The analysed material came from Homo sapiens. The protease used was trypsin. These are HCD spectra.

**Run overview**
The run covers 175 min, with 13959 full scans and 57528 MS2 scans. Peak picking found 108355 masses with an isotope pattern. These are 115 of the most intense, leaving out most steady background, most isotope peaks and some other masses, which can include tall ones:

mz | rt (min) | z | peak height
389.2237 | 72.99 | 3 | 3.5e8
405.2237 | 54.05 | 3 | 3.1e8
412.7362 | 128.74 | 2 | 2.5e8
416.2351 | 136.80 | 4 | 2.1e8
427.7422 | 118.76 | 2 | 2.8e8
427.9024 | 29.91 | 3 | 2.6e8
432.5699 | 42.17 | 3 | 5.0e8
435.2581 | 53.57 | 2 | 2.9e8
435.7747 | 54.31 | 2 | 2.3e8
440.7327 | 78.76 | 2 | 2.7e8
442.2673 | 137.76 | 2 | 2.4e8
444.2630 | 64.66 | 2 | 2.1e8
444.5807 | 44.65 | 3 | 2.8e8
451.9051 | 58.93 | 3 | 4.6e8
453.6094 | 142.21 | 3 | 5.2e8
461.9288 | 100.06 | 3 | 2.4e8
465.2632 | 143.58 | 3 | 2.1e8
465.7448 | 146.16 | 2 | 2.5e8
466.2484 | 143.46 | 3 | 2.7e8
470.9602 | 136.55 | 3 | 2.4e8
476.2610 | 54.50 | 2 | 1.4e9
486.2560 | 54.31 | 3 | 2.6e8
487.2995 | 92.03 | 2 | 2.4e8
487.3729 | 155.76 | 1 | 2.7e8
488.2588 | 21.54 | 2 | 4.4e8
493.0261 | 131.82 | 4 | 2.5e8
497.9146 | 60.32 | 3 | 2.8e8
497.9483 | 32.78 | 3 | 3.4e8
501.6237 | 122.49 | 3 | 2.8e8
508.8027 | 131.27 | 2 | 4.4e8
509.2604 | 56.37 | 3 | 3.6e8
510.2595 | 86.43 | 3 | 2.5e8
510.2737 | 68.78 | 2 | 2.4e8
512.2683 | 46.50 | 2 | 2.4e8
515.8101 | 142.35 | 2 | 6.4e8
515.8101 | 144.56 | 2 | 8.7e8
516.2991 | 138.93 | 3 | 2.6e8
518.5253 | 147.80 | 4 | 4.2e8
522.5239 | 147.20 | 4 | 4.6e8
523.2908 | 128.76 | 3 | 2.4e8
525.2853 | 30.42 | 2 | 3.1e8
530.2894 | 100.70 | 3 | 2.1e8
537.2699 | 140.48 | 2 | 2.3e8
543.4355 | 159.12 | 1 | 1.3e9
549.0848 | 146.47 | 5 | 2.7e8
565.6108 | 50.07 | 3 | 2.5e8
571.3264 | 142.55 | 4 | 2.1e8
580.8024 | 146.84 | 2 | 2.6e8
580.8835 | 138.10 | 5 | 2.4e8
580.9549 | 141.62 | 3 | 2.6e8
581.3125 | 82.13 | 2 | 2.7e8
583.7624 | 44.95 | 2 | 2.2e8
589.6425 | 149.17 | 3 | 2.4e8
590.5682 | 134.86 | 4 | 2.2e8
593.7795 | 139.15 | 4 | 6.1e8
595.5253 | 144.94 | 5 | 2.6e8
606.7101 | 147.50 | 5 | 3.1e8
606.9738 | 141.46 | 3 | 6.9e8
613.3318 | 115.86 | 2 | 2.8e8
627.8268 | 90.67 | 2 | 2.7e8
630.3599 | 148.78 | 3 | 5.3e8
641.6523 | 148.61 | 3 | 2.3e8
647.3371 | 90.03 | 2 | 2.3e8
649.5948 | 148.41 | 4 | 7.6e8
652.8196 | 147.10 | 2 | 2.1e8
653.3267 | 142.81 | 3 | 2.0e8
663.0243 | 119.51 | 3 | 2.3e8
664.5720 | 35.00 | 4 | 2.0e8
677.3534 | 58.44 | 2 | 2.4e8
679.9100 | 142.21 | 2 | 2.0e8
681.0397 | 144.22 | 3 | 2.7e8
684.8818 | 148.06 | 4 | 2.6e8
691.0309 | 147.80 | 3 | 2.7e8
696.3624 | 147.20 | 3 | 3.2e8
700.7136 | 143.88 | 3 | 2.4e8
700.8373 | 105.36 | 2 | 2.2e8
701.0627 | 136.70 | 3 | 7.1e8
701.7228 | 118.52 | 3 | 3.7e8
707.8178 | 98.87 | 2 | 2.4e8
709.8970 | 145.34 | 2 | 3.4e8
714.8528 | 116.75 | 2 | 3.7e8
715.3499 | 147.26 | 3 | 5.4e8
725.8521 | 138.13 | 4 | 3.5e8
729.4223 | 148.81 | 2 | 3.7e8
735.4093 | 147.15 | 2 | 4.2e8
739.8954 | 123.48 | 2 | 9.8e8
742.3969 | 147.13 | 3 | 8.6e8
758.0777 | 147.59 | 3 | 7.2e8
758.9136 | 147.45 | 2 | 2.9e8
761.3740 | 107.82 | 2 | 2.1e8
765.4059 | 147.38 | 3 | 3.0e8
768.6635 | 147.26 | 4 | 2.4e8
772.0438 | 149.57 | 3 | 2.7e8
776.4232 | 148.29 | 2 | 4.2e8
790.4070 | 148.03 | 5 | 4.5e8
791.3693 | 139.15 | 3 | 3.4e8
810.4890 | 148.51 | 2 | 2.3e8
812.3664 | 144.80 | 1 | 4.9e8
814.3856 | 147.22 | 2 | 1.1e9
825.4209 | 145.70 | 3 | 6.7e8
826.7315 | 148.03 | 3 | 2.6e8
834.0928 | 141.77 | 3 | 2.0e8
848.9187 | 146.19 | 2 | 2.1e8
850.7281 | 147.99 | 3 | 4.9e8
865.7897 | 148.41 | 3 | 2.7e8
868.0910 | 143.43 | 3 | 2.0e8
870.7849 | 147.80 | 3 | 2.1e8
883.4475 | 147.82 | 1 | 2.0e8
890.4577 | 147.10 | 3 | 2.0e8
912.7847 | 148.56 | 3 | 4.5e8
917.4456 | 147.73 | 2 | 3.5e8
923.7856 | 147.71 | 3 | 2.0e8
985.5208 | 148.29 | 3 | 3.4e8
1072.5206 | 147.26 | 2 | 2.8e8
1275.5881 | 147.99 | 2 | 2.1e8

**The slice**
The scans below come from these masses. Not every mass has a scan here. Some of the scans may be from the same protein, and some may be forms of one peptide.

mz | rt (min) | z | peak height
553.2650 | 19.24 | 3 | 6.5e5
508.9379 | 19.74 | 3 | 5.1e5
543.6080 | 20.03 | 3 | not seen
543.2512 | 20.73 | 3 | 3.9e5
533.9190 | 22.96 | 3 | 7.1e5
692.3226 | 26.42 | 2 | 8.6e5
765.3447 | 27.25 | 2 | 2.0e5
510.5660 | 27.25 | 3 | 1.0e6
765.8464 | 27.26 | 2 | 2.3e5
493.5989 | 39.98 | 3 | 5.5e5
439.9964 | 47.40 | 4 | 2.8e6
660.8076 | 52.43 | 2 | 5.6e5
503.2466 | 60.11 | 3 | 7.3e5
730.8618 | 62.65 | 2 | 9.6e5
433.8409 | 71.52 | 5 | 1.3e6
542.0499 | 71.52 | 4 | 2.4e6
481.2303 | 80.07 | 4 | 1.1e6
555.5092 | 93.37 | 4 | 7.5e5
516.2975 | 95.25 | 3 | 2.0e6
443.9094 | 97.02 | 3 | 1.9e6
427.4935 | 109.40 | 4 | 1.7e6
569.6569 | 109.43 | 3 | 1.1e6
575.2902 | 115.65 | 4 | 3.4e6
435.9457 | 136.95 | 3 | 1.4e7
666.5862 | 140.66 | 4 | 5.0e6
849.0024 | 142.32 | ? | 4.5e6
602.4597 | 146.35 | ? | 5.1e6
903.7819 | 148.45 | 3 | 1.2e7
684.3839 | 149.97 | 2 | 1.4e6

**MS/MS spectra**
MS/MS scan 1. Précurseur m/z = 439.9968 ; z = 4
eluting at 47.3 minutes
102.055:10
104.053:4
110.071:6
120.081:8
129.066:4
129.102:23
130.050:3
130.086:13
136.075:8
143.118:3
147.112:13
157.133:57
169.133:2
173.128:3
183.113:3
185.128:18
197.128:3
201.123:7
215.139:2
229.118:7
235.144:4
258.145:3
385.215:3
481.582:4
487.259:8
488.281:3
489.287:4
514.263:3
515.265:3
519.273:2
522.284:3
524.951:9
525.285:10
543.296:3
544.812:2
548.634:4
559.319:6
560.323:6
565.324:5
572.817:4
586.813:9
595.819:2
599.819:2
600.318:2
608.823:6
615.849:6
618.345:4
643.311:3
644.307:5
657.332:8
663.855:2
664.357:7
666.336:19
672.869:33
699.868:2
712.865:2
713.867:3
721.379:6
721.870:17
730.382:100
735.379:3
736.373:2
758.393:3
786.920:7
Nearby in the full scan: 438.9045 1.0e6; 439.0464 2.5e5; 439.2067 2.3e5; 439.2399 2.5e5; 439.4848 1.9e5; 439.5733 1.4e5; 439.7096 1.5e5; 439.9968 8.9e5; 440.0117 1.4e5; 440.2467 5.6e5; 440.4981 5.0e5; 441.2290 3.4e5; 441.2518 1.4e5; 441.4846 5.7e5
Fragment ions: nothing assigned
Peptide matches: no reliable match

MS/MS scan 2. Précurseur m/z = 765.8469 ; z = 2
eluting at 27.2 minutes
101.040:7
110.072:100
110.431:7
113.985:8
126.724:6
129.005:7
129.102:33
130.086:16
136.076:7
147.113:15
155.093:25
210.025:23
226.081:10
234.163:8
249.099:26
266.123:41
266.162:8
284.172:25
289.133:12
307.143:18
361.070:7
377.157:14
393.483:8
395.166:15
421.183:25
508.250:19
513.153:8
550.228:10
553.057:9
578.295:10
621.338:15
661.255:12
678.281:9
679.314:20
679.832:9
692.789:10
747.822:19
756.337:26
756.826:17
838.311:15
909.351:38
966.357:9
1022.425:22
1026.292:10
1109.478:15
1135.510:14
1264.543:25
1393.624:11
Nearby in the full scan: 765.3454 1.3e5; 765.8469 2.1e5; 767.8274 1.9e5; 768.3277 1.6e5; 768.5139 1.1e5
Fragment ions: 147.11 [y1 +K], 307.14 [y2 +C[Carbamidomethyl]], 421.18 [y3 +N], 550.23 [y4 +E], 678.28 [y5 +Q], 838.31 [y6 +C[Carbamidomethyl]], 909.35 [y7 +A], 1022.43 [y8 +L], 1135.51 [y9 +L], 1264.54 [y10 +E], 266.12 [b2 +HQ], 395.17 [b3 +E], 508.25 [b4 +L], 621.34 [b5 +L], 1109.48 [b9], 129.10 [y1-H2O], 130.09 [y1-NH3], 289.13 [y2-H2O], 661.26 [y5-NH3], 249.10 [b2-NH3], 377.16 [b3-H2O], 756.34 [parent-H2O^2], 756.83 [parent-NH3^2], 110.07 [imm. H]
Peptide matches:
- HQELLAC[Carbamidomethyl]QENC[Carbamidomethyl]K via the M+1 peak	near certain
From: Nesprin-1 (SYNE1, Q8NF91)

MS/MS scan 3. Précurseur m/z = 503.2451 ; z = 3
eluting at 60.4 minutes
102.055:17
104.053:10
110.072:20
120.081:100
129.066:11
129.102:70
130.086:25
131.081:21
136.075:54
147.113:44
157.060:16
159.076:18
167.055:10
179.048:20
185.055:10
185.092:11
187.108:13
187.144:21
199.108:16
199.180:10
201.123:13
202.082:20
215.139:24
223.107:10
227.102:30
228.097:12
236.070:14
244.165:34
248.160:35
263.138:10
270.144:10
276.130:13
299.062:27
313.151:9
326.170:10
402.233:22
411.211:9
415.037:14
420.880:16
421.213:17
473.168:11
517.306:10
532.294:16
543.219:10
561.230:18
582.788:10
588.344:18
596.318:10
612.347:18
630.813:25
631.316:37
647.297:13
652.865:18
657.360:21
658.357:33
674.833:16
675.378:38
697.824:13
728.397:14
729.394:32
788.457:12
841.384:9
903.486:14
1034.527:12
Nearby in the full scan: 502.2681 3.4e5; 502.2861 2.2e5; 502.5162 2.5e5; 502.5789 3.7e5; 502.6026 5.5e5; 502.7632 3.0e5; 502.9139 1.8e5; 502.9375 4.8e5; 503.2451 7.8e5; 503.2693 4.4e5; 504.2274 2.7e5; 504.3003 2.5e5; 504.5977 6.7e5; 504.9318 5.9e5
Fragment ions: 147.11 [y1 +K], 517.31 [y4 +DRV], 588.34 [y5 +A], 675.38 [y6 +S], 788.46 [y7 +I], 903.49 [y8 +D], 1034.53 [y9 +M], 630.81 [y11^2 +PE], 420.88 [y11^3], 159.08 [b2 +AS], 129.10 [y1-H2O], 130.09 [y1-NH3], 657.36 [y6-H2O], 658.36 [y6-NH3], 228.10 [b3-H2O], 131.08 [a2], 473.17 [internal PEMD], 102.06 [imm. E], 104.05 [imm. M], 421.21 [y11^3 isotope], 631.32 [y11^2 isotope]
Peptide matches:
- ASSPEMDISADRVK via the M+2 peak	very likely
From: Nesprin-1 (SYNE1, Q8NF91)

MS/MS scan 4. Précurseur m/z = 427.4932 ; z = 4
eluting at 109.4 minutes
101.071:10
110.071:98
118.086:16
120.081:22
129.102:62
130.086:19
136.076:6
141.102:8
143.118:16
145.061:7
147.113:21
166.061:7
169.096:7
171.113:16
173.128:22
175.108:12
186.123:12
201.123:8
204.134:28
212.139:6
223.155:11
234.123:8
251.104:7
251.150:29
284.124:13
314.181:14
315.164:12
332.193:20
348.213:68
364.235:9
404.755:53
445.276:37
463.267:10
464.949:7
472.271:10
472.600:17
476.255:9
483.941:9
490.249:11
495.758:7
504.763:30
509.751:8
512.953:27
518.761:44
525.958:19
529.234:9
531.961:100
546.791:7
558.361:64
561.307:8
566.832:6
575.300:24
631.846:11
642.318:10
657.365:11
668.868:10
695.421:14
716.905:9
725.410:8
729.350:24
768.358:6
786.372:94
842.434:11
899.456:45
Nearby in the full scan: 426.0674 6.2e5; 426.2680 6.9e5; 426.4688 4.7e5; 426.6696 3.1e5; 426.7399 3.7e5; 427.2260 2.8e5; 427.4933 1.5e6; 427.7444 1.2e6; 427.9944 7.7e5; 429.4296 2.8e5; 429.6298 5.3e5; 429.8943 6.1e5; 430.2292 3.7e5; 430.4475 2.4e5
Fragment ions: 147.11 [y1 +K], 204.13 [y2 +G], 332.19 [y3 +Q], 445.28 [y4 +L], 558.36 [y5 +L], 695.42 [y6 +H], 348.21 [y6^2], 404.76 [y7^2 +L], 668.87 [y12^2], 725.41 [y13^2 +L], 483.94 [y13^3], 512.95 [y14^3 +S], 531.96 [y15^3 +G], 171.11 [b2 +LG], 899.46 [b9], 575.30 [b11^2 +LH], 631.85 [b12^2 +L], 129.10 [y1-H2O], 130.09 [y1-NH3], 186.12 [y2-H2O], 314.18 [y3-H2O], 315.16 [y3-NH3], 143.12 [a2], 145.06 [internal GS], 173.13 [internal SL-CO], 201.12 [internal SL], 223.16 [internal LH-CO], 251.15 [internal LH], 364.24 [internal LHL], 101.07 [imm. Q], 110.07 [imm. H]
Peptide matches:
- LGSLGRAEDLHLLQGK	near certain
From: Nesprin-1 (SYNE1, Q8NF91)

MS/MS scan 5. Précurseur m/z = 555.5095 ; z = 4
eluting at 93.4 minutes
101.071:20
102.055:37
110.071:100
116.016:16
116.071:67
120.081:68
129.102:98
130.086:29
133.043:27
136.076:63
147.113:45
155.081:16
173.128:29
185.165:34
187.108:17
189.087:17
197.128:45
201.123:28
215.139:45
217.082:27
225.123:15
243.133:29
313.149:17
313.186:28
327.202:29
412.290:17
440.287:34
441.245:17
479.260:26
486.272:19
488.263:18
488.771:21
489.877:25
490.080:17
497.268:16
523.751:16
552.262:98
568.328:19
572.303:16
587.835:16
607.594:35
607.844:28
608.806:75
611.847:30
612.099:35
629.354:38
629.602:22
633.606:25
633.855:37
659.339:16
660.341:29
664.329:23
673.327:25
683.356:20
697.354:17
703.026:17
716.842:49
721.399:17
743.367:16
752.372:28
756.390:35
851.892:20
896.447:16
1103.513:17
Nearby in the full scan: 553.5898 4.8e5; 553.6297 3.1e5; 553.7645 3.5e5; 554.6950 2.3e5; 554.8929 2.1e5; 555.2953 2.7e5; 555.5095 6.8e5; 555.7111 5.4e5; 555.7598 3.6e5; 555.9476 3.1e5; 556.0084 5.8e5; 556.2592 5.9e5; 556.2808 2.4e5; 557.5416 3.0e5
Fragment ions: 147.11 [y1 +K], 568.33 [y4 +QHR], 683.36 [y5 +D], 523.75 [y8^2 +SFE], 1103.51 [y9 +G], 552.26 [y9^2], 608.81 [y10^2 +L], 673.33 [y11^2 +E], 716.84 [y12^2 +S], 313.19 [b3 +QAL], 441.25 [b4 +Q], 129.10 [y1-H2O], 130.09 [y1-NH3], 664.33 [y11-H2O^2], 101.07 [a1], 102.06 [imm. E], 110.07 [imm. H], 120.08 [imm. F], 133.04 [imm. C(cam)]
Peptide matches:
- QALQDC[Carbamidomethyl]ASELGSFEDQHRK	near certain
From: Nesprin-1 (SYNE1, Q8NF91)

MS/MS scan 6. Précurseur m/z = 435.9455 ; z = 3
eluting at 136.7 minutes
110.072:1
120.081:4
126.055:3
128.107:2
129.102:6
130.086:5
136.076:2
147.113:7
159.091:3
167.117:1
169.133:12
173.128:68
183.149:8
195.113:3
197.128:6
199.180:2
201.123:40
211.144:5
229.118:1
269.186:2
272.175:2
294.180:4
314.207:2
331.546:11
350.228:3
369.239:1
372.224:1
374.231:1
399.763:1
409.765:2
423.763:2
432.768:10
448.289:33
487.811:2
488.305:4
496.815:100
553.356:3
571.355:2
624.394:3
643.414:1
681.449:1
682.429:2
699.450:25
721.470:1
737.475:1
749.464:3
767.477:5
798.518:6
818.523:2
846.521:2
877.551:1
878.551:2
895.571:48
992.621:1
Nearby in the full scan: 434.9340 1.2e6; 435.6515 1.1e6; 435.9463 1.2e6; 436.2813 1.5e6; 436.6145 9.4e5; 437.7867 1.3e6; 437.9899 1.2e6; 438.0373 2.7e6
Fragment ions: 147.11 [y1 +K], 699.45 [y6], 350.23 [y6^2], 798.52 [y7 +V], 399.76 [y7^2], 895.57 [y8 +P], 448.29 [y8^2], 992.62 [y9 +P], 496.82 [y9^2], 331.55 [y9^3], 553.36 [y10^2 +I], 369.24 [y10^3], 201.12 [b2 +SL], 314.21 [b3 +I], 129.10 [y1-H2O], 130.09 [y1-NH3], 682.43 [y6-NH3], 878.55 [y8-NH3], 487.81 [y9-H2O^2], 488.31 [y9-NH3^2], 571.36 [b11-H2O^2], 173.13 [a2], 167.12 [internal PP-CO], 169.13 [internal PV-CO], 183.15 [internal IP-CO], 195.11 [internal PP], 197.13 [internal PV], 211.14 [internal IP], 294.18 [internal PPV]
Peptide matches:
- SLIPPVPRISVK	near certain
From: Vexin (VXN, Q8TAG6)

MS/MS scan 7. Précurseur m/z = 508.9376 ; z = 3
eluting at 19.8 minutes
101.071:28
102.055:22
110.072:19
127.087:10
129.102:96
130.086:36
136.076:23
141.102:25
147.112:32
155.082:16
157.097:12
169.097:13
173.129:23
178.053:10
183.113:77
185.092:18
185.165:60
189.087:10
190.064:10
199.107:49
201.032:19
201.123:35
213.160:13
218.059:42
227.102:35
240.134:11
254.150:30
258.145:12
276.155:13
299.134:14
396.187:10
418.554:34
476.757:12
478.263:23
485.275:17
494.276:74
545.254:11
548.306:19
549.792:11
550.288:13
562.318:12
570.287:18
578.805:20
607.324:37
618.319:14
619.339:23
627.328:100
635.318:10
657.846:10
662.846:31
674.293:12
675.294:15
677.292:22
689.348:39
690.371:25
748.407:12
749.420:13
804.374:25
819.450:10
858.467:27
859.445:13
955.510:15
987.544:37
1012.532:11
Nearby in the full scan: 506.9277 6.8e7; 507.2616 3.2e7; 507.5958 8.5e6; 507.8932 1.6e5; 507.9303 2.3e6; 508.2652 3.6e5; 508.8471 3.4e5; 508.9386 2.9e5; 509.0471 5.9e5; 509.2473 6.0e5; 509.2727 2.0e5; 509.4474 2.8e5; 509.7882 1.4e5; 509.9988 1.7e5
Fragment ions: 147.11 [y1 +K], 276.16 [y2 +E], 548.31 [y5 +SGK], 619.34 [y6 +A], 690.37 [y7 +A], 858.47 [y9 +PA], 955.51 [y10 +P], 478.26 [y10^2], 1012.53 [y11 +G], 550.29 [y12^2 +S], 578.81 [y13^2 +G], 627.33 [y14^2 +P], 418.55 [y14^3], 662.85 [y15^2 +A], 201.12 [b2 +VT], 570.29 [b7], 129.10 [y1-H2O], 130.09 [y1-NH3], 258.15 [y2-H2O], 618.32 [y14-H2O^2], 183.11 [b2-H2O], 254.15 [b3-H2O], 173.13 [a2], 240.13 [internal PAA], 299.13 [internal PGSG], 396.19 [internal PGSGP], 102.06 [imm. E]
Peptide matches:
- VTAPGSGPPAAASGKEK	near certain
From: Ubiquitin carboxyl-terminal hydrolase 31 (USP31, Q70CQ4)

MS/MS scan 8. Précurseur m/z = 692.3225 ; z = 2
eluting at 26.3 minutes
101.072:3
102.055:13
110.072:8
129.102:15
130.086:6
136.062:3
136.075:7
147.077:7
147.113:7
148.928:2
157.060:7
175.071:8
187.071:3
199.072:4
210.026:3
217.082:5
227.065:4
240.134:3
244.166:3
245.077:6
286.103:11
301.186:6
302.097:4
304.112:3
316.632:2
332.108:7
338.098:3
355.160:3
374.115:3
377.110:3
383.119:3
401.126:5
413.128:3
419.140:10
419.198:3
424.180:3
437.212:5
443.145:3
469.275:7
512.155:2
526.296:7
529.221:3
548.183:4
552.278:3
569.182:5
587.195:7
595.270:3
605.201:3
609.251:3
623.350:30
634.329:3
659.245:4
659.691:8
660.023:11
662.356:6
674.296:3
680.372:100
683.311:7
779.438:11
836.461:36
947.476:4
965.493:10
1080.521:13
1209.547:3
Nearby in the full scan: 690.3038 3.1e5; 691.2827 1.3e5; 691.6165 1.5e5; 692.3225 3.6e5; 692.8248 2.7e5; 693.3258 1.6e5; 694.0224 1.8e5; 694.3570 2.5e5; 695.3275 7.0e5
Fragment ions: 147.11 [y1 +K], 244.17 [y2 +P], 301.19 [y3 +G], 469.28 [y5 +PA], 526.30 [y6 +G], 623.35 [y7 +P], 680.37 [y8 +G], 779.44 [y9 +V], 836.46 [y10 +G], 1080.52 [y12 +DE], 175.07 [b2 +SS], 304.11 [b3 +E], 419.14 [b4 +D], 548.18 [b5 +E], 605.20 [b6 +G], 129.10 [y1-H2O], 130.09 [y1-NH3], 157.06 [b2-H2O], 286.10 [b3-H2O], 401.13 [b4-H2O], 587.20 [b6-H2O], 147.08 [a2], 683.31 [parent-H2O^2], 187.07 [internal EG], 199.07 [internal SE-H2O], 217.08 [internal SE], 227.07 [internal ED-H2O], 245.08 [internal ED], 302.10 [internal DEG], 332.11 [internal SED], 102.06 [imm. E]
Peptide matches:
- SSEDEGVGPGPAGPK	near certain
From: Microtubule-associated serine/threonine-protein kinase 3 (MAST3, O60307)

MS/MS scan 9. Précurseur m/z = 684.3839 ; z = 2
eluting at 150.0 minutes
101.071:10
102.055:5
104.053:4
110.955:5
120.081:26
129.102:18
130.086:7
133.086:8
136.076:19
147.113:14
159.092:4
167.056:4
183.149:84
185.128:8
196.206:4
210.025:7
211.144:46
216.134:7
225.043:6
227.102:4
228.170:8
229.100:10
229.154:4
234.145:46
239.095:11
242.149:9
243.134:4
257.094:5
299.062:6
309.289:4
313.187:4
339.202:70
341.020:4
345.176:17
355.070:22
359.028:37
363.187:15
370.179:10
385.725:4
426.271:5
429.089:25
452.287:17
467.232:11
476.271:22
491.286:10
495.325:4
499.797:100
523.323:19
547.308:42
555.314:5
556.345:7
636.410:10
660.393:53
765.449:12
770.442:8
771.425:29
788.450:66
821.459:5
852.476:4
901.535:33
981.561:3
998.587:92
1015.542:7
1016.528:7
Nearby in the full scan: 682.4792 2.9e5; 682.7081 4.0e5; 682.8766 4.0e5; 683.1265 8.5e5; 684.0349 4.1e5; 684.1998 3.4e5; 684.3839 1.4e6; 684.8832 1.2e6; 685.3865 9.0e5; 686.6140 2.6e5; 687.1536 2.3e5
Fragment ions: 147.11 [y1 +K], 234.15 [y2 +S], 363.19 [y3 +E], 476.27 [y4 +L], 547.31 [y5 +A], 660.39 [y6 +L], 788.45 [y7 +Q], 901.54 [y8 +L], 998.59 [y9 +P], 499.80 [y9^2], 257.09 [b2 +C[Pyro-carbamidomethyl]L], 370.18 [b3 +L], 467.23 [b4 +P], 821.46 [b7 +LQL], 129.10 [y1-H2O], 130.09 [y1-NH3], 216.13 [y2-H2O], 345.18 [y3-H2O], 770.44 [y7-H2O], 771.43 [y7-NH3], 385.73 [y7-H2O^2], 981.56 [y9-NH3], 491.29 [y9-NH3^2], 229.10 [a2], 183.15 [internal LP-CO], 185.13 [internal LA], 211.14 [internal LP], 242.15 [internal LQ], 243.13 [internal LE], 313.19 [internal QLA], 339.20 [internal PLQ], 426.27 [internal LQLA], 452.29 [internal LPLQ], 523.32 [internal PLQLA], 636.41 [internal PLQLAL], 101.07 [imm. Q], 102.06 [imm. E]
Peptide matches:
- C[Pyro-carbamidomethyl]LLPLQLALESK	likely
From: Brefeldin A-inhibited guanine nucleotide-exchange protein 3 (ARFGEF3, Q5TH69), if the peptide is right

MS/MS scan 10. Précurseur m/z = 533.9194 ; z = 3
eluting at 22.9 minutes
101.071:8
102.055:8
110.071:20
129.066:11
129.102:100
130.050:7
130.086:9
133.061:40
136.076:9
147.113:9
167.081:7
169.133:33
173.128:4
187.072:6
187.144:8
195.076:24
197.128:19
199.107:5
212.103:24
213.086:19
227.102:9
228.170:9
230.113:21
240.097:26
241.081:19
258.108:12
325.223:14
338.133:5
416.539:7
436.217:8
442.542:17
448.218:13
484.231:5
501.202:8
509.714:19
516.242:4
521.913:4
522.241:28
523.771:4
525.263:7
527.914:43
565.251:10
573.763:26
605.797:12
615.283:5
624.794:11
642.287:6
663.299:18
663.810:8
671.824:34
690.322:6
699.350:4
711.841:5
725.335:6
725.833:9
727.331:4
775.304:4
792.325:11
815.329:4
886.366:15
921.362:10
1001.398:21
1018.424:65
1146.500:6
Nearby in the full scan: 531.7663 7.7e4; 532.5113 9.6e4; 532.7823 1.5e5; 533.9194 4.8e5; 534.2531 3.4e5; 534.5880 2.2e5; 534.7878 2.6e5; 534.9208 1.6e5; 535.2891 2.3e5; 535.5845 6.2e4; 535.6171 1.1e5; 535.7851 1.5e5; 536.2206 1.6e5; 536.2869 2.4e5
Fragment ions: 133.06 [y1 +N], 792.33 [y7], 921.36 [y8 +E], 1018.42 [y9 +P], 509.71 [y9^2], 573.76 [y10^2 +K], 671.82 [y12^2 +PV], 448.22 [y12^3], 258.11 [b2 +QE], 187.07 [y2-NH3], 775.30 [y7-NH3], 1001.40 [y9-NH3], 501.20 [y9-NH3^2], 565.25 [y10-NH3^2], 727.33 [y13-H2O^2], 240.10 [b2-H2O], 241.08 [b2-NH3], 338.13 [b3-NH3], 436.22 [b4-H2O], 624.79 [b11-NH3^2], 690.32 [b12-NH3^2], 725.34 [b13-H2O^2], 725.83 [b13-NH3^2], 101.07 [a1], 230.11 [a2], 527.91 [parent-H2O^3], 169.13 [internal PV-CO], 197.13 [internal PV], 199.11 [internal EP-CO], 227.10 [internal EP], 228.17 [internal VK], 325.22 [internal PVK], 102.06 [imm. E]
Peptide matches:
- QEPVKPEEGRDMAN	near certain
From: Transforming protein RhoA (RHOA, P61586)

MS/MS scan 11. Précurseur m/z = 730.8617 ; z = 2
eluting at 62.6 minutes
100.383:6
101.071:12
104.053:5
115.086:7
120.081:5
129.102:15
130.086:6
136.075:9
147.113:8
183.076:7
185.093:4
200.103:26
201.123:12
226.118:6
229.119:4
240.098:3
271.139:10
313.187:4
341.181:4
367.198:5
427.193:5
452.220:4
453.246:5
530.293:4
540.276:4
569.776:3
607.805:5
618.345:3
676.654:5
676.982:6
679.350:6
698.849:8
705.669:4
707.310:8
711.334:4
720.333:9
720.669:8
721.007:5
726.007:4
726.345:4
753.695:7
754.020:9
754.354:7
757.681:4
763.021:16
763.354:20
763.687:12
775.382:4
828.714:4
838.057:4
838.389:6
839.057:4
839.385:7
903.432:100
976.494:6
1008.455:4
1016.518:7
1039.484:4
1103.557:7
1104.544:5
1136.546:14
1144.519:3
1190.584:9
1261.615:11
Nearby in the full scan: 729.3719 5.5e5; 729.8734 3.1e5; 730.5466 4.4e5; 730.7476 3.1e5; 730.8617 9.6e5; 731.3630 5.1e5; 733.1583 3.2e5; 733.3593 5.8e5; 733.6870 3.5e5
Fragment ions: 147.11 [y1 +K], 618.35 [y5], 976.49 [y8 +TEQ], 1104.54 [y9 +Q], 229.12 [b2 +DI], 129.10 [y1-H2O], 130.09 [y1-NH3], 607.81 [y10-H2O^2], 201.12 [a2], 101.07 [imm. Q]
Peptide matches:
- DIQQTEQTIEQK	very likely
From: Nesprin-1 (SYNE1, Q8NF91)

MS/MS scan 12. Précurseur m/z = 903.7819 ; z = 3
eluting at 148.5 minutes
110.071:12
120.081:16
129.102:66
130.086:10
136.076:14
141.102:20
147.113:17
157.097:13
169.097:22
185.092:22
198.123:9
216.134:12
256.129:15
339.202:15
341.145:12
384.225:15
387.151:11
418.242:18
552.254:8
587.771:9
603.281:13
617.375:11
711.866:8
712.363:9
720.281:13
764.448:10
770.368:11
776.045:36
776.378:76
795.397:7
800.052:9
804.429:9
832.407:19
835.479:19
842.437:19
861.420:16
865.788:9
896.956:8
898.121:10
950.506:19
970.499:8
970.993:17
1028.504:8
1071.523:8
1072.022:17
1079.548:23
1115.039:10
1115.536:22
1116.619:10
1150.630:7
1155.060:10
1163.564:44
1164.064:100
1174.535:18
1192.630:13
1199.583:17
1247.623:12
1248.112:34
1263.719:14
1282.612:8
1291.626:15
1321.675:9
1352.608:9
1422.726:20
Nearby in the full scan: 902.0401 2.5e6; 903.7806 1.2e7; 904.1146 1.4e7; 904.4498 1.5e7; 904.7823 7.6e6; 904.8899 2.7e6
Fragment ions: nothing assigned
Peptide matches: no confident match

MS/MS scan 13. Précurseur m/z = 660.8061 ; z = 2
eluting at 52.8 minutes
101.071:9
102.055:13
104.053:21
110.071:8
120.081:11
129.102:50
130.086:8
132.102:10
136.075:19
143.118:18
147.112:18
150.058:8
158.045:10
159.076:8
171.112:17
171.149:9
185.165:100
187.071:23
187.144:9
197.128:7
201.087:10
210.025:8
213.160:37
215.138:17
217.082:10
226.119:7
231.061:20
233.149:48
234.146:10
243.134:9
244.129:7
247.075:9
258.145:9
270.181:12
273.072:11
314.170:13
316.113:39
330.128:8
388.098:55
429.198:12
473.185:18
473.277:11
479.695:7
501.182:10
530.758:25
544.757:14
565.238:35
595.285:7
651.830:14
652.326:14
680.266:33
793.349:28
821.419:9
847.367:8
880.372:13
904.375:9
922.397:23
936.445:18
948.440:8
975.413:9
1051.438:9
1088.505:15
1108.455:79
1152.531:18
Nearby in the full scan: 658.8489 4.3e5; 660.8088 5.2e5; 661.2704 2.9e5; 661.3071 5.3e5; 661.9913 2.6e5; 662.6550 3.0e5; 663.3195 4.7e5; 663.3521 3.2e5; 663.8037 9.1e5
Fragment ions: 147.11 [y1 +K], 234.15 [y2 +S], 565.24 [y5 +GC[Carbamidomethyl]N], 680.27 [y6 +D], 793.35 [y7 +L], 922.40 [y8 +E], 1051.44 [y9 +E], 1108.46 [y10 +G], 213.16 [b2 +VL], 270.18 [b3 +G], 129.10 [y1-H2O], 130.09 [y1-NH3], 904.38 [y8-H2O], 185.17 [a2], 316.11 [internal GEE], 429.20 [internal LGEE], 102.06 [imm. E]
Peptide matches:
- VLGEELDGC[Carbamidomethyl]NSK	near certain
From: Nesprin-1 (SYNE1, Q8NF91)

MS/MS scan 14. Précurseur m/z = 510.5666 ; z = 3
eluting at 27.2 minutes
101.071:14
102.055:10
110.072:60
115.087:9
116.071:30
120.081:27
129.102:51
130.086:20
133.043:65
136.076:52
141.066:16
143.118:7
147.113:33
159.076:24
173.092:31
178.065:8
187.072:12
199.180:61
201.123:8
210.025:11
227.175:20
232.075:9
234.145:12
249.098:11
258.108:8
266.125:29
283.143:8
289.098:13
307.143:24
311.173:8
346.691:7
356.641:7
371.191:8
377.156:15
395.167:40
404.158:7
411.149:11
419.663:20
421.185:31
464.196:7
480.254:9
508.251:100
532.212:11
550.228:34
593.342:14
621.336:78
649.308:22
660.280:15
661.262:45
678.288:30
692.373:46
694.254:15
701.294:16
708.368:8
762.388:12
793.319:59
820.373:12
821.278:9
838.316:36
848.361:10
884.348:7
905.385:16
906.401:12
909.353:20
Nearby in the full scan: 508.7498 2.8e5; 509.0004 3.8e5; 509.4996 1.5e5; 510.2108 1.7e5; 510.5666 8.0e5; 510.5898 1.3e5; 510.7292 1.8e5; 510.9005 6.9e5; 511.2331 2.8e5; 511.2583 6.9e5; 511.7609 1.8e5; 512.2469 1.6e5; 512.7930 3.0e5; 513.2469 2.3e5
Fragment ions: 147.11 [y1 +K], 307.14 [y2 +C[Carbamidomethyl]], 421.19 [y3 +N], 550.23 [y4 +E], 678.29 [y5 +Q], 838.32 [y6 +C[Carbamidomethyl]], 419.66 [y6^2], 909.35 [y7 +A], 266.13 [b2 +HQ], 395.17 [b3 +E], 508.25 [b4 +L], 621.34 [b5 +L], 311.17 [b5^2], 692.37 [b6 +A], 346.69 [b6^2], 129.10 [y1-H2O], 130.09 [y1-NH3], 404.16 [y3-NH3], 660.28 [y5-H2O], 661.26 [y5-NH3], 411.15 [y6-NH3^2], 249.10 [b2-NH3], 377.16 [b3-H2O], 480.25 [a4], 593.34 [a5], 199.18 [internal LL-CO], 227.18 [internal LL], 232.08 [internal AC[Carbamidomethyl]], 258.11 [internal QE], 289.10 [internal C[Carbamidomethyl]Q], 371.19 [internal QEL], 101.07 [imm. Q], 102.06 [imm. E], 110.07 [imm. H], 133.04 [imm. C(cam)]
Peptide matches:
- HQELLAC[Carbamidomethyl]QENC[Carbamidomethyl]K	near certain
From: Nesprin-1 (SYNE1, Q8NF91)

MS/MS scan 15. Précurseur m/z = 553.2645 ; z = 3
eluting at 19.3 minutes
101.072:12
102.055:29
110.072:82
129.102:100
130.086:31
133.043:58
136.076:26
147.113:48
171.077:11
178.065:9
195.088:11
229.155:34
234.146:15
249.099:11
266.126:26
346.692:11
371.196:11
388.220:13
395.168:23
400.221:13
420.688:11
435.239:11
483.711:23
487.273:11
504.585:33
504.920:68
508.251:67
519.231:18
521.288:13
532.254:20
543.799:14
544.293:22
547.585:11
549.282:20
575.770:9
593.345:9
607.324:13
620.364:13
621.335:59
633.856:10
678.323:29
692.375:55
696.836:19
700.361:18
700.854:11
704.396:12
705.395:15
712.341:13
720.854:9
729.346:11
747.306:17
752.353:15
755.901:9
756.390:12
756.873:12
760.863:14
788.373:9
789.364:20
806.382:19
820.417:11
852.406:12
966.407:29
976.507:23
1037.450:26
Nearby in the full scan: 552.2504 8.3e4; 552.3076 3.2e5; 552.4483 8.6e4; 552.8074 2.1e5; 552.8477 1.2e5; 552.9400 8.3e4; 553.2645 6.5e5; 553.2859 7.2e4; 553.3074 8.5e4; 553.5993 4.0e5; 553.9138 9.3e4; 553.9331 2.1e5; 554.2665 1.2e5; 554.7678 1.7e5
Against scan 14, the neutral mass is about 128.09 Da heavier. Recurring here: scan 14's b2, b3, b4, b5, b6, b6^2 and y1. Shifted by that mass: scan 14's y2 to 435.24 (y3 here), y3 to 549.28 (y4 here), y4 to 678.32 (y5 here), y5 to 806.38 (y6 here), y6 to 966.41 (y7 here).
Fragment ions: 147.11 [y1 +K], 435.24 [y3 +C[Carbamidomethyl]K], 549.28 [y4 +N], 678.32 [y5 +E], 806.38 [y6 +Q], 966.41 [y7 +C[Carbamidomethyl]], 483.71 [y7^2], 1037.45 [y8 +A], 519.23 [y8^2], 575.77 [y9^2 +L], 696.84 [y11^2 +EL], 760.86 [y12^2 +Q], 266.13 [b2 +HQ], 395.17 [b3 +E], 508.25 [b4 +L], 621.34 [b5 +L], 692.38 [b6 +A], 346.69 [b6^2], 852.41 [b7 +C[Carbamidomethyl]], 129.10 [y1-H2O], 130.09 [y1-NH3], 532.25 [y4-NH3], 788.37 [y6-H2O], 789.36 [y6-NH3], 752.35 [y12-NH3^2], 249.10 [b2-NH3], 593.35 [a5], 547.59 [parent-NH3^3], 371.20 [internal QEL], 101.07 [imm. Q], 102.06 [imm. E], 110.07 [imm. H], 133.04 [imm. C(cam)]
Peptide matches:
- HQELLAC[Carbamidomethyl]QENC[Carbamidomethyl]KK	near certain
From: Nesprin-1 (SYNE1, Q8NF91)

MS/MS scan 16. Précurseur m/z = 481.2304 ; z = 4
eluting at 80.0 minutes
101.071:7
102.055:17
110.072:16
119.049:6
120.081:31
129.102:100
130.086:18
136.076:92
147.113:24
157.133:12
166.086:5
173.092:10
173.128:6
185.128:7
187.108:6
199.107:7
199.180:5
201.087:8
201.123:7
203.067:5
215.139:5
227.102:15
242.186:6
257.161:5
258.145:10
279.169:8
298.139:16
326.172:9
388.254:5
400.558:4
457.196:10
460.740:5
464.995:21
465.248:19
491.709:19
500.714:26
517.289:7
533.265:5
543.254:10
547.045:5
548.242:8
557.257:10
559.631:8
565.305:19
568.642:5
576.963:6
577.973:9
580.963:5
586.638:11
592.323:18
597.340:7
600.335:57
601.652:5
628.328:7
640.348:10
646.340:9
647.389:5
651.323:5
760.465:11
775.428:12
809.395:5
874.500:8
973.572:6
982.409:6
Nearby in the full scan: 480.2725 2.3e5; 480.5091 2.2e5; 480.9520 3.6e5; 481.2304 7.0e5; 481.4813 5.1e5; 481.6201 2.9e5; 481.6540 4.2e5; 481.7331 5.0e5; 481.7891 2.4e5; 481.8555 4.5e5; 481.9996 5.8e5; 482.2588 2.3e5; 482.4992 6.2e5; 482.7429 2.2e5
Fragment ions: 147.11 [y1 +K], 388.25 [y3 +LQ], 646.34 [y5 +EE], 809.40 [y6 +Y], 457.20 [b8^2], 500.71 [b9^2 +S], 557.26 [b10^2 +I], 129.10 [y1-H2O], 130.09 [y1-NH3], 257.16 [y2-H2O], 258.15 [y2-NH3], 628.33 [y5-H2O], 982.41 [b9-H2O], 491.71 [b9-H2O^2], 101.07 [a2], 102.06 [imm. E], 110.07 [imm. H], 120.08 [imm. F], 136.08 [imm. Y]
Peptide matches:
- AGDFHRNDSIYEELQK	very likely
From: Bis(5'-adenosyl)-triphosphatase (FHIT, P49789)

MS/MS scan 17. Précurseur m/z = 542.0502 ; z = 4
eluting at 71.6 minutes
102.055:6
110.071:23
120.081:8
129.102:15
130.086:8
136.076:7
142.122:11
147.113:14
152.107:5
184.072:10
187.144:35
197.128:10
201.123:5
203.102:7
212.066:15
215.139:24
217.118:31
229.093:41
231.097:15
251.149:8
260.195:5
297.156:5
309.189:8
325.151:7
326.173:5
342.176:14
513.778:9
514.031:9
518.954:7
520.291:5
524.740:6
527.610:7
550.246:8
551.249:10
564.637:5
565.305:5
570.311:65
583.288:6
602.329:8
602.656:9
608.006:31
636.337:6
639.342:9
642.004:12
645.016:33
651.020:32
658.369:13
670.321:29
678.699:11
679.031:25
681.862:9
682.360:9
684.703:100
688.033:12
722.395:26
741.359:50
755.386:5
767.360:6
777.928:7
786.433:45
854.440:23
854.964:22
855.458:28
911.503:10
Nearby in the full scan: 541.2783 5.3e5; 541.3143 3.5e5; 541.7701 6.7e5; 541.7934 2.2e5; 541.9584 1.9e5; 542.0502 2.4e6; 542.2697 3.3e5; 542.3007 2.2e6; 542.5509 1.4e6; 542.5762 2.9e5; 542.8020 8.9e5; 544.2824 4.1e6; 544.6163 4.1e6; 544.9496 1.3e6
Fragment ions: 147.11 [y1 +K], 309.19 [y5^2], 658.37 [y11^2], 786.43 [y13^2 +QQ], 854.96 [y14^2 +H], 570.31 [y14^3], 911.50 [y15^2 +L], 608.01 [y15^3], 651.02 [y16^3 +E], 684.70 [y17^3 +T], 513.78 [y17^4], 215.14 [b2 +LT], 129.10 [y1-H2O], 130.09 [y1-NH3], 217.12 [y2-NH3], 197.13 [b2-H2O], 326.17 [b3-H2O], 602.33 [b10-NH3^2], 187.14 [a2], 722.40 [parent^3], 201.12 [internal LS], 203.10 [internal TE-CO], 231.10 [internal TE], 251.15 [internal LH], 102.06 [imm. E], 110.07 [imm. H], 514.03 [y17^4 isotope], 855.46 [y14^2 isotope]
Peptide matches:
- LTELHQQTIRQAENRLSK	near certain
From: Nesprin-1 (SYNE1, Q8NF91)
Likely co-fragmented peptide: NNLASC[Carbamidomethyl]YLK [z=2] - 229.09 [b2], 260.20 [y2], 342.18 [b3], 583.29 [y4], 670.32 [y5], 741.36 [y6], 854.44 [y7]

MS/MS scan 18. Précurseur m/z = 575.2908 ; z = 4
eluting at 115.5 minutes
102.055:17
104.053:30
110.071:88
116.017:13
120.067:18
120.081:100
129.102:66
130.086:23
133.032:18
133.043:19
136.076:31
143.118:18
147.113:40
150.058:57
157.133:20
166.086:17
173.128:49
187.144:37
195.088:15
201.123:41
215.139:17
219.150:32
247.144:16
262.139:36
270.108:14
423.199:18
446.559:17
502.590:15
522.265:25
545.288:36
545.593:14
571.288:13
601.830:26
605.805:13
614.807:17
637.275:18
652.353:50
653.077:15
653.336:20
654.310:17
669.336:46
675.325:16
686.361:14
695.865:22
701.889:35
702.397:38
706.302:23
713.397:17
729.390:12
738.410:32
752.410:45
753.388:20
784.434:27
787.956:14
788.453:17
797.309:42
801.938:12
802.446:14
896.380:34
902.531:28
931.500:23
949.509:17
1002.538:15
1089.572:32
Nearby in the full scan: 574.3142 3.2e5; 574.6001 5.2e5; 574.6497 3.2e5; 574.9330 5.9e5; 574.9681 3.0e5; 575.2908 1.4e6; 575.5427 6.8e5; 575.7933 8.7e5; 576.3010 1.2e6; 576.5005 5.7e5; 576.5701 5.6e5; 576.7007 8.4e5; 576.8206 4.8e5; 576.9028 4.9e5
Fragment ions: 147.11 [y1 +K], 713.40 [y6], 784.43 [y7 +A], 931.50 [y8 +F], 1002.54 [y9 +A], 1089.57 [y10 +S], 545.29 [y10^2], 601.83 [y11^2 +L], 652.35 [y12^2 +T], 701.89 [y13^2 +V], 637.28 [b5], 797.31 [b6 +C[Carbamidomethyl]], 896.38 [b7 +V], 675.33 [b18^3], 129.10 [y1-H2O], 130.09 [y1-NH3], 102.06 [imm. E], 110.07 [imm. H], 120.08 [imm. F], 133.04 [imm. C(cam)], 136.08 [imm. Y]
Peptide matches:
- KEYTDC[Carbamidomethyl]VVTLSAFATEAHKK	near certain
From: Nesprin-1 (SYNE1, Q8NF91)

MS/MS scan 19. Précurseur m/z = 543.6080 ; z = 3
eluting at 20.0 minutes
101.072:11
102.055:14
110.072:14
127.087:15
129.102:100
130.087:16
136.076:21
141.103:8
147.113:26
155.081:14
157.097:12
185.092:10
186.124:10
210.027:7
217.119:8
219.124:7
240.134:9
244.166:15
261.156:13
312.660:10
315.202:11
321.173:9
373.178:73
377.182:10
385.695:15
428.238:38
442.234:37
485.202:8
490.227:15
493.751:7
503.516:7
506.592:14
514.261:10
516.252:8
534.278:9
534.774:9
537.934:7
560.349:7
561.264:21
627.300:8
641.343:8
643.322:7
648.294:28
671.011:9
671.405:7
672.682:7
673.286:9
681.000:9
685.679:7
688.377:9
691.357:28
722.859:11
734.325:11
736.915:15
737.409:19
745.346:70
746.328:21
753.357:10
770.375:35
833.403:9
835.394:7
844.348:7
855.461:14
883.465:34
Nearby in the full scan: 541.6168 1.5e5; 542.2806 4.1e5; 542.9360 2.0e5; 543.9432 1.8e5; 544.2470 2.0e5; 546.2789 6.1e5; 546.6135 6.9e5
Fragment ions: 147.11 [y1 +K], 261.16 [y3 +GG], 490.23 [y6 +GGD], 561.26 [y7 +A], 648.29 [y8 +S], 745.35 [y9 +P], 373.18 [y9^2], 186.12 [b2 +KG], 641.34 [b6], 321.17 [b6^2], 770.38 [b7 +E], 385.70 [b7^2], 883.47 [b8 +L], 442.23 [b8^2], 534.28 [b10^2 +PS], 129.10 [y1-H2O], 130.09 [y1-NH3], 312.66 [b6-NH3^2], 753.36 [b7-NH3], 377.18 [b7-NH3^2], 157.10 [internal SP-CO], 185.09 [internal SP], 485.20 [internal PSAGGD], 102.06 [imm. E]
Peptide matches:
- KGRSPDELPSAGGDGGK via the M+1 peak	near certain
From: Protein diaphanous homolog 1 (DIAPH1, O60610)

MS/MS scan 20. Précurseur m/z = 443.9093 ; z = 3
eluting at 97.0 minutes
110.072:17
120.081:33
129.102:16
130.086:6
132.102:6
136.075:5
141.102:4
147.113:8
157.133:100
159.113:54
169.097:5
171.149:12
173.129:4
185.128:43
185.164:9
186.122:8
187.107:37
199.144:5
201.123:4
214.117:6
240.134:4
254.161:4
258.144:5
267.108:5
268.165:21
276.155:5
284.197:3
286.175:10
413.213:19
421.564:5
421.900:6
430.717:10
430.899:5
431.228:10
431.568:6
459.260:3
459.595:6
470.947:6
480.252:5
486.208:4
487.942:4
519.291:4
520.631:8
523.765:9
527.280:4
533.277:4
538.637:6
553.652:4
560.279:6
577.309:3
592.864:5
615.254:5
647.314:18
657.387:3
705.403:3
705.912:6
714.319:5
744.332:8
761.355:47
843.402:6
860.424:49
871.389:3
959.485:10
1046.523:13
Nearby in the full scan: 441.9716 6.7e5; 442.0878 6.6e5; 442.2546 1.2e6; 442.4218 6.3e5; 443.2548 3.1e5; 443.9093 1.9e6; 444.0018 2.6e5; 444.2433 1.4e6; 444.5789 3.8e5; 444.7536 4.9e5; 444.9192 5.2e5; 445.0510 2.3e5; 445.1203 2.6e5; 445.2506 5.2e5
Fragment ions: 147.11 [y1 +K], 276.16 [y2 +E], 413.21 [y3 +H], 560.28 [y4 +F], 647.31 [y5 +S], 761.36 [y6 +N], 860.42 [y7 +V], 430.72 [y7^2], 959.49 [y8 +V], 480.25 [y8^2], 1046.52 [y9 +S], 523.77 [y9^2], 185.13 [b2 +AL], 284.20 [b3 +V], 129.10 [y1-H2O], 130.09 [y1-NH3], 258.14 [y2-H2O], 744.33 [y6-NH3], 843.40 [y7-NH3], 157.13 [a2], 159.11 [internal VS-CO], 169.10 [internal VS-H2O], 171.15 [internal VV-CO], 186.12 [internal VN-CO], 187.11 [internal VS], 199.14 [internal VV], 214.12 [internal VN], 267.11 [internal HE], 268.17 [internal VSV-H2O], 286.18 [internal VSV], 486.21 [internal NSFH], 110.07 [imm. H], 120.08 [imm. F]
Peptide matches:
- ALVSVVNSFHEK	near certain
From: Nesprin-1 (SYNE1, Q8NF91)

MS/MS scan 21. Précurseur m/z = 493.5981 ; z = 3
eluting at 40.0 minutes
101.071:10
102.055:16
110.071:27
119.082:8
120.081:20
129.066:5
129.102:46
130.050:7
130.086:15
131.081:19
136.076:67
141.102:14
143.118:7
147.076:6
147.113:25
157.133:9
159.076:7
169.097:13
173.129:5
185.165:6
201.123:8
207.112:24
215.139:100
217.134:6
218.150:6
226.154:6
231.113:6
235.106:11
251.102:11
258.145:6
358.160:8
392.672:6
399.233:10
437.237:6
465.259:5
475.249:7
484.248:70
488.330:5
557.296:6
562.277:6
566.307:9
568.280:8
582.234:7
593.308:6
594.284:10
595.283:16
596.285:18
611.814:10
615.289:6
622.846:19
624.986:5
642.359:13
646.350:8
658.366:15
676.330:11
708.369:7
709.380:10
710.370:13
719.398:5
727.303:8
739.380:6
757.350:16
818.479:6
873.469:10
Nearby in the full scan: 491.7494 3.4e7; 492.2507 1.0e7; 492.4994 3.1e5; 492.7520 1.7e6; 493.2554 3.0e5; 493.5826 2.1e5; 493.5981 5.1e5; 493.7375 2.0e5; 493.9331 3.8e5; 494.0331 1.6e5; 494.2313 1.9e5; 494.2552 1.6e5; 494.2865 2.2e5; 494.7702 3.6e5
Fragment ions: 147.11 [y1 +K], 646.35 [y5], 566.31 [y9^2], 622.85 [y10^2 +I], 658.37 [y11^2 +A], 235.11 [b2 +YA], 129.10 [y1-H2O], 130.09 [y1-NH3], 258.15 [y2-NH3], 557.30 [y9-H2O^2], 207.11 [a2], 358.16 [internal IED], 101.07 [imm. Q], 102.06 [imm. E], 136.08 [imm. Y]
Peptide matches:
- YAIEDLKDQKQK	very likely
From: Nesprin-1 (SYNE1, Q8NF91)

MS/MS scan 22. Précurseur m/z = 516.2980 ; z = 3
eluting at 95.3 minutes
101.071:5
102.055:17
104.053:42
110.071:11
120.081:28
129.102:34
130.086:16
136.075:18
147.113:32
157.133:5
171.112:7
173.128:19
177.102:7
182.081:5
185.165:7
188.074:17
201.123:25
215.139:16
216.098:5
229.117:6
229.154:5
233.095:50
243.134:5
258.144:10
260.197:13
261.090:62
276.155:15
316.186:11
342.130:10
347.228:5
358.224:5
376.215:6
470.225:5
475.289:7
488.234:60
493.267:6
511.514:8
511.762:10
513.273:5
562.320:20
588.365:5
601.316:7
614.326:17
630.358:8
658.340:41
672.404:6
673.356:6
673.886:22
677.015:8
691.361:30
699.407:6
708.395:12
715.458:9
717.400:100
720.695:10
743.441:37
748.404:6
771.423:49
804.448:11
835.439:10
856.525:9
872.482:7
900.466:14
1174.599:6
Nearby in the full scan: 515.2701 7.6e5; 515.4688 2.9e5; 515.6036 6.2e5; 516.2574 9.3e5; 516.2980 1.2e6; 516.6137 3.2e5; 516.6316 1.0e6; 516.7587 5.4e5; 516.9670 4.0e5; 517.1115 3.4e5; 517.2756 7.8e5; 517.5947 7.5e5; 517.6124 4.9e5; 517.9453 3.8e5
Fragment ions: 147.11 [y1 +K], 260.20 [y2 +I], 347.23 [y3 +S], 562.32 [y5 +NT], 691.36 [y6 +E], 804.45 [y7 +L], 673.89 [y12^2], 717.40 [y13^2 +S], 201.12 [b2 +IS], 672.40 [b6], 743.44 [b7 +A], 856.53 [b8 +L], 129.10 [y1-H2O], 130.09 [y1-NH3], 673.36 [y6-H2O], 708.40 [y13-H2O^2], 173.13 [a2], 102.06 [imm. E]
Peptide matches:
- ISLRTTALENTSIK	near certain
From: Microtubule-associated serine/threonine-protein kinase 3 (MAST3, O60307)

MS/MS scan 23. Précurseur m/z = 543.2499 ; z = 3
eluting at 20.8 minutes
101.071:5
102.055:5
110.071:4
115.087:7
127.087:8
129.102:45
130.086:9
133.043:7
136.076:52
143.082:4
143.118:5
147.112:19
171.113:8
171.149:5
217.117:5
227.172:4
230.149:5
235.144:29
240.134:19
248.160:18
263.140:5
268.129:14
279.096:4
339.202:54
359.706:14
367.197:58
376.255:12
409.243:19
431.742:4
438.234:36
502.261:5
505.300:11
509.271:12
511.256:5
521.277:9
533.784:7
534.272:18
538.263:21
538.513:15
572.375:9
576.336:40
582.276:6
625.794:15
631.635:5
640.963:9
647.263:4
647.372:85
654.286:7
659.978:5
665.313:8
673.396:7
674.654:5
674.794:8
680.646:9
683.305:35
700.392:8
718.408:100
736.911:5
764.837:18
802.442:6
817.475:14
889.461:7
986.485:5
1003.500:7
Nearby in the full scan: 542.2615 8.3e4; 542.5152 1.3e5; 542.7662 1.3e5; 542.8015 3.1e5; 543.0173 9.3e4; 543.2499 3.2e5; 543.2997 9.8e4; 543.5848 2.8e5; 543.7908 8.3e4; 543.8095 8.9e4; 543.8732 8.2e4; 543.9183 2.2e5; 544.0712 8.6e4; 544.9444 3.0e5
Fragment ions: 147.11 [y1 +K], 673.40 [y5], 802.44 [y6 +E], 889.46 [y7 +S], 1003.50 [y8 +N], 502.26 [y8^2], 582.28 [y9^2 +C[Carbamidomethyl]], 625.79 [y10^2 +S], 683.31 [y11^2 +D], 764.84 [y12^2 +Y], 263.14 [b2 +VY], 129.10 [y1-H2O], 130.09 [y1-NH3], 986.49 [y8-NH3], 674.79 [y11-NH3^2], 235.14 [a2], 101.07 [imm. Q], 102.06 [imm. E], 133.04 [imm. C(cam)], 136.08 [imm. Y]
Peptide matches:
- VYDSC[Carbamidomethyl]NSEEIQRK	near certain
From: Nesprin-1 (SYNE1, Q8NF91)

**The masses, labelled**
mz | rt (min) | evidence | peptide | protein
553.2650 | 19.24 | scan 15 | HQELLAC[Carbamidomethyl]QENC[Carbamidomethyl]KK | SYNE1
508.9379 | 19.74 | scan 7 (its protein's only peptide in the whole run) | VTAPGSGPPAAASGKEK | USP31 (rests on one peptide)
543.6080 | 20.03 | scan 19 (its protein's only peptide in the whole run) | KGRSPDELPSAGGDGGK via the M+1 peak | DIAPH1 (rests on one peptide)
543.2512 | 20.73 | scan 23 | VYDSC[Carbamidomethyl]NSEEIQRK | SYNE1
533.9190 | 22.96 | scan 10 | QEPVKPEEGRDMAN | RHOA
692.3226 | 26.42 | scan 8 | SSEDEGVGPGPAGPK | MAST3
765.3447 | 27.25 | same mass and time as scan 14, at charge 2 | HQELLAC[Carbamidomethyl]QENC[Carbamidomethyl]K | SYNE1
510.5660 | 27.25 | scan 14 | HQELLAC[Carbamidomethyl]QENC[Carbamidomethyl]K | SYNE1
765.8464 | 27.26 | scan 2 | HQELLAC[Carbamidomethyl]QENC[Carbamidomethyl]K via the M+1 peak | SYNE1
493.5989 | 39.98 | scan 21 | YAIEDLKDQKQK | SYNE1
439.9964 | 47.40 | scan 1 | unassigned | -
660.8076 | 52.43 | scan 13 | VLGEELDGC[Carbamidomethyl]NSK | SYNE1
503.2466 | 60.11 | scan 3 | ASSPEMDISADRVK via the M+2 peak | SYNE1
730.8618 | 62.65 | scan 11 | DIQQTEQTIEQK | SYNE1
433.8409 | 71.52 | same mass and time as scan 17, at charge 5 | LTELHQQTIRQAENRLSK | SYNE1
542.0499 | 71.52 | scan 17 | LTELHQQTIRQAENRLSK | SYNE1
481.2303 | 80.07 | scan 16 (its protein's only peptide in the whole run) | AGDFHRNDSIYEELQK | FHIT (rests on one peptide)
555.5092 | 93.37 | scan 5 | QALQDC[Carbamidomethyl]ASELGSFEDQHRK | SYNE1
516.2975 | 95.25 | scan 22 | ISLRTTALENTSIK | MAST3
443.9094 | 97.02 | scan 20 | ALVSVVNSFHEK | SYNE1
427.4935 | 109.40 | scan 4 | LGSLGRAEDLHLLQGK | SYNE1
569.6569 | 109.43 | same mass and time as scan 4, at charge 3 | LGSLGRAEDLHLLQGK | SYNE1
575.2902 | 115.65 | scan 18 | KEYTDC[Carbamidomethyl]VVTLSAFATEAHKK | SYNE1
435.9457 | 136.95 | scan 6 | SLIPPVPRISVK | VXN
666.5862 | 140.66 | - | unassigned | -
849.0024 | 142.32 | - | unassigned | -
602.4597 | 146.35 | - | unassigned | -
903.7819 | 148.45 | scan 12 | unassigned | -
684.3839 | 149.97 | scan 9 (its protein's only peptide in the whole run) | C[Pyro-carbamidomethyl]LLPLQLALESK (uncertain) | ARFGEF3, if the peptide is right (rests on one peptide)

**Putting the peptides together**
- Scans 2, 3, 4, 5, 11, 13, 14, 15, 17, 18, 20, 21 and 23: 12 peptides of Nesprin-1 (SYNE1, Q8NF91). These scans cover residues 711-730, 855-867, 1678-1691, 1830-1845, 2508-2526, 4110-4121, 4290-4301, 5147-5158, 5464-5475, 5504-5521 and 7913-7925 of its 8797 residues.
- Scans 8 and 22: 2 peptides of Microtubule-associated serine/threonine-protein kinase 3 (MAST3, O60307). These scans cover residues 792-806 and 1030-1043 of its 1309 residues.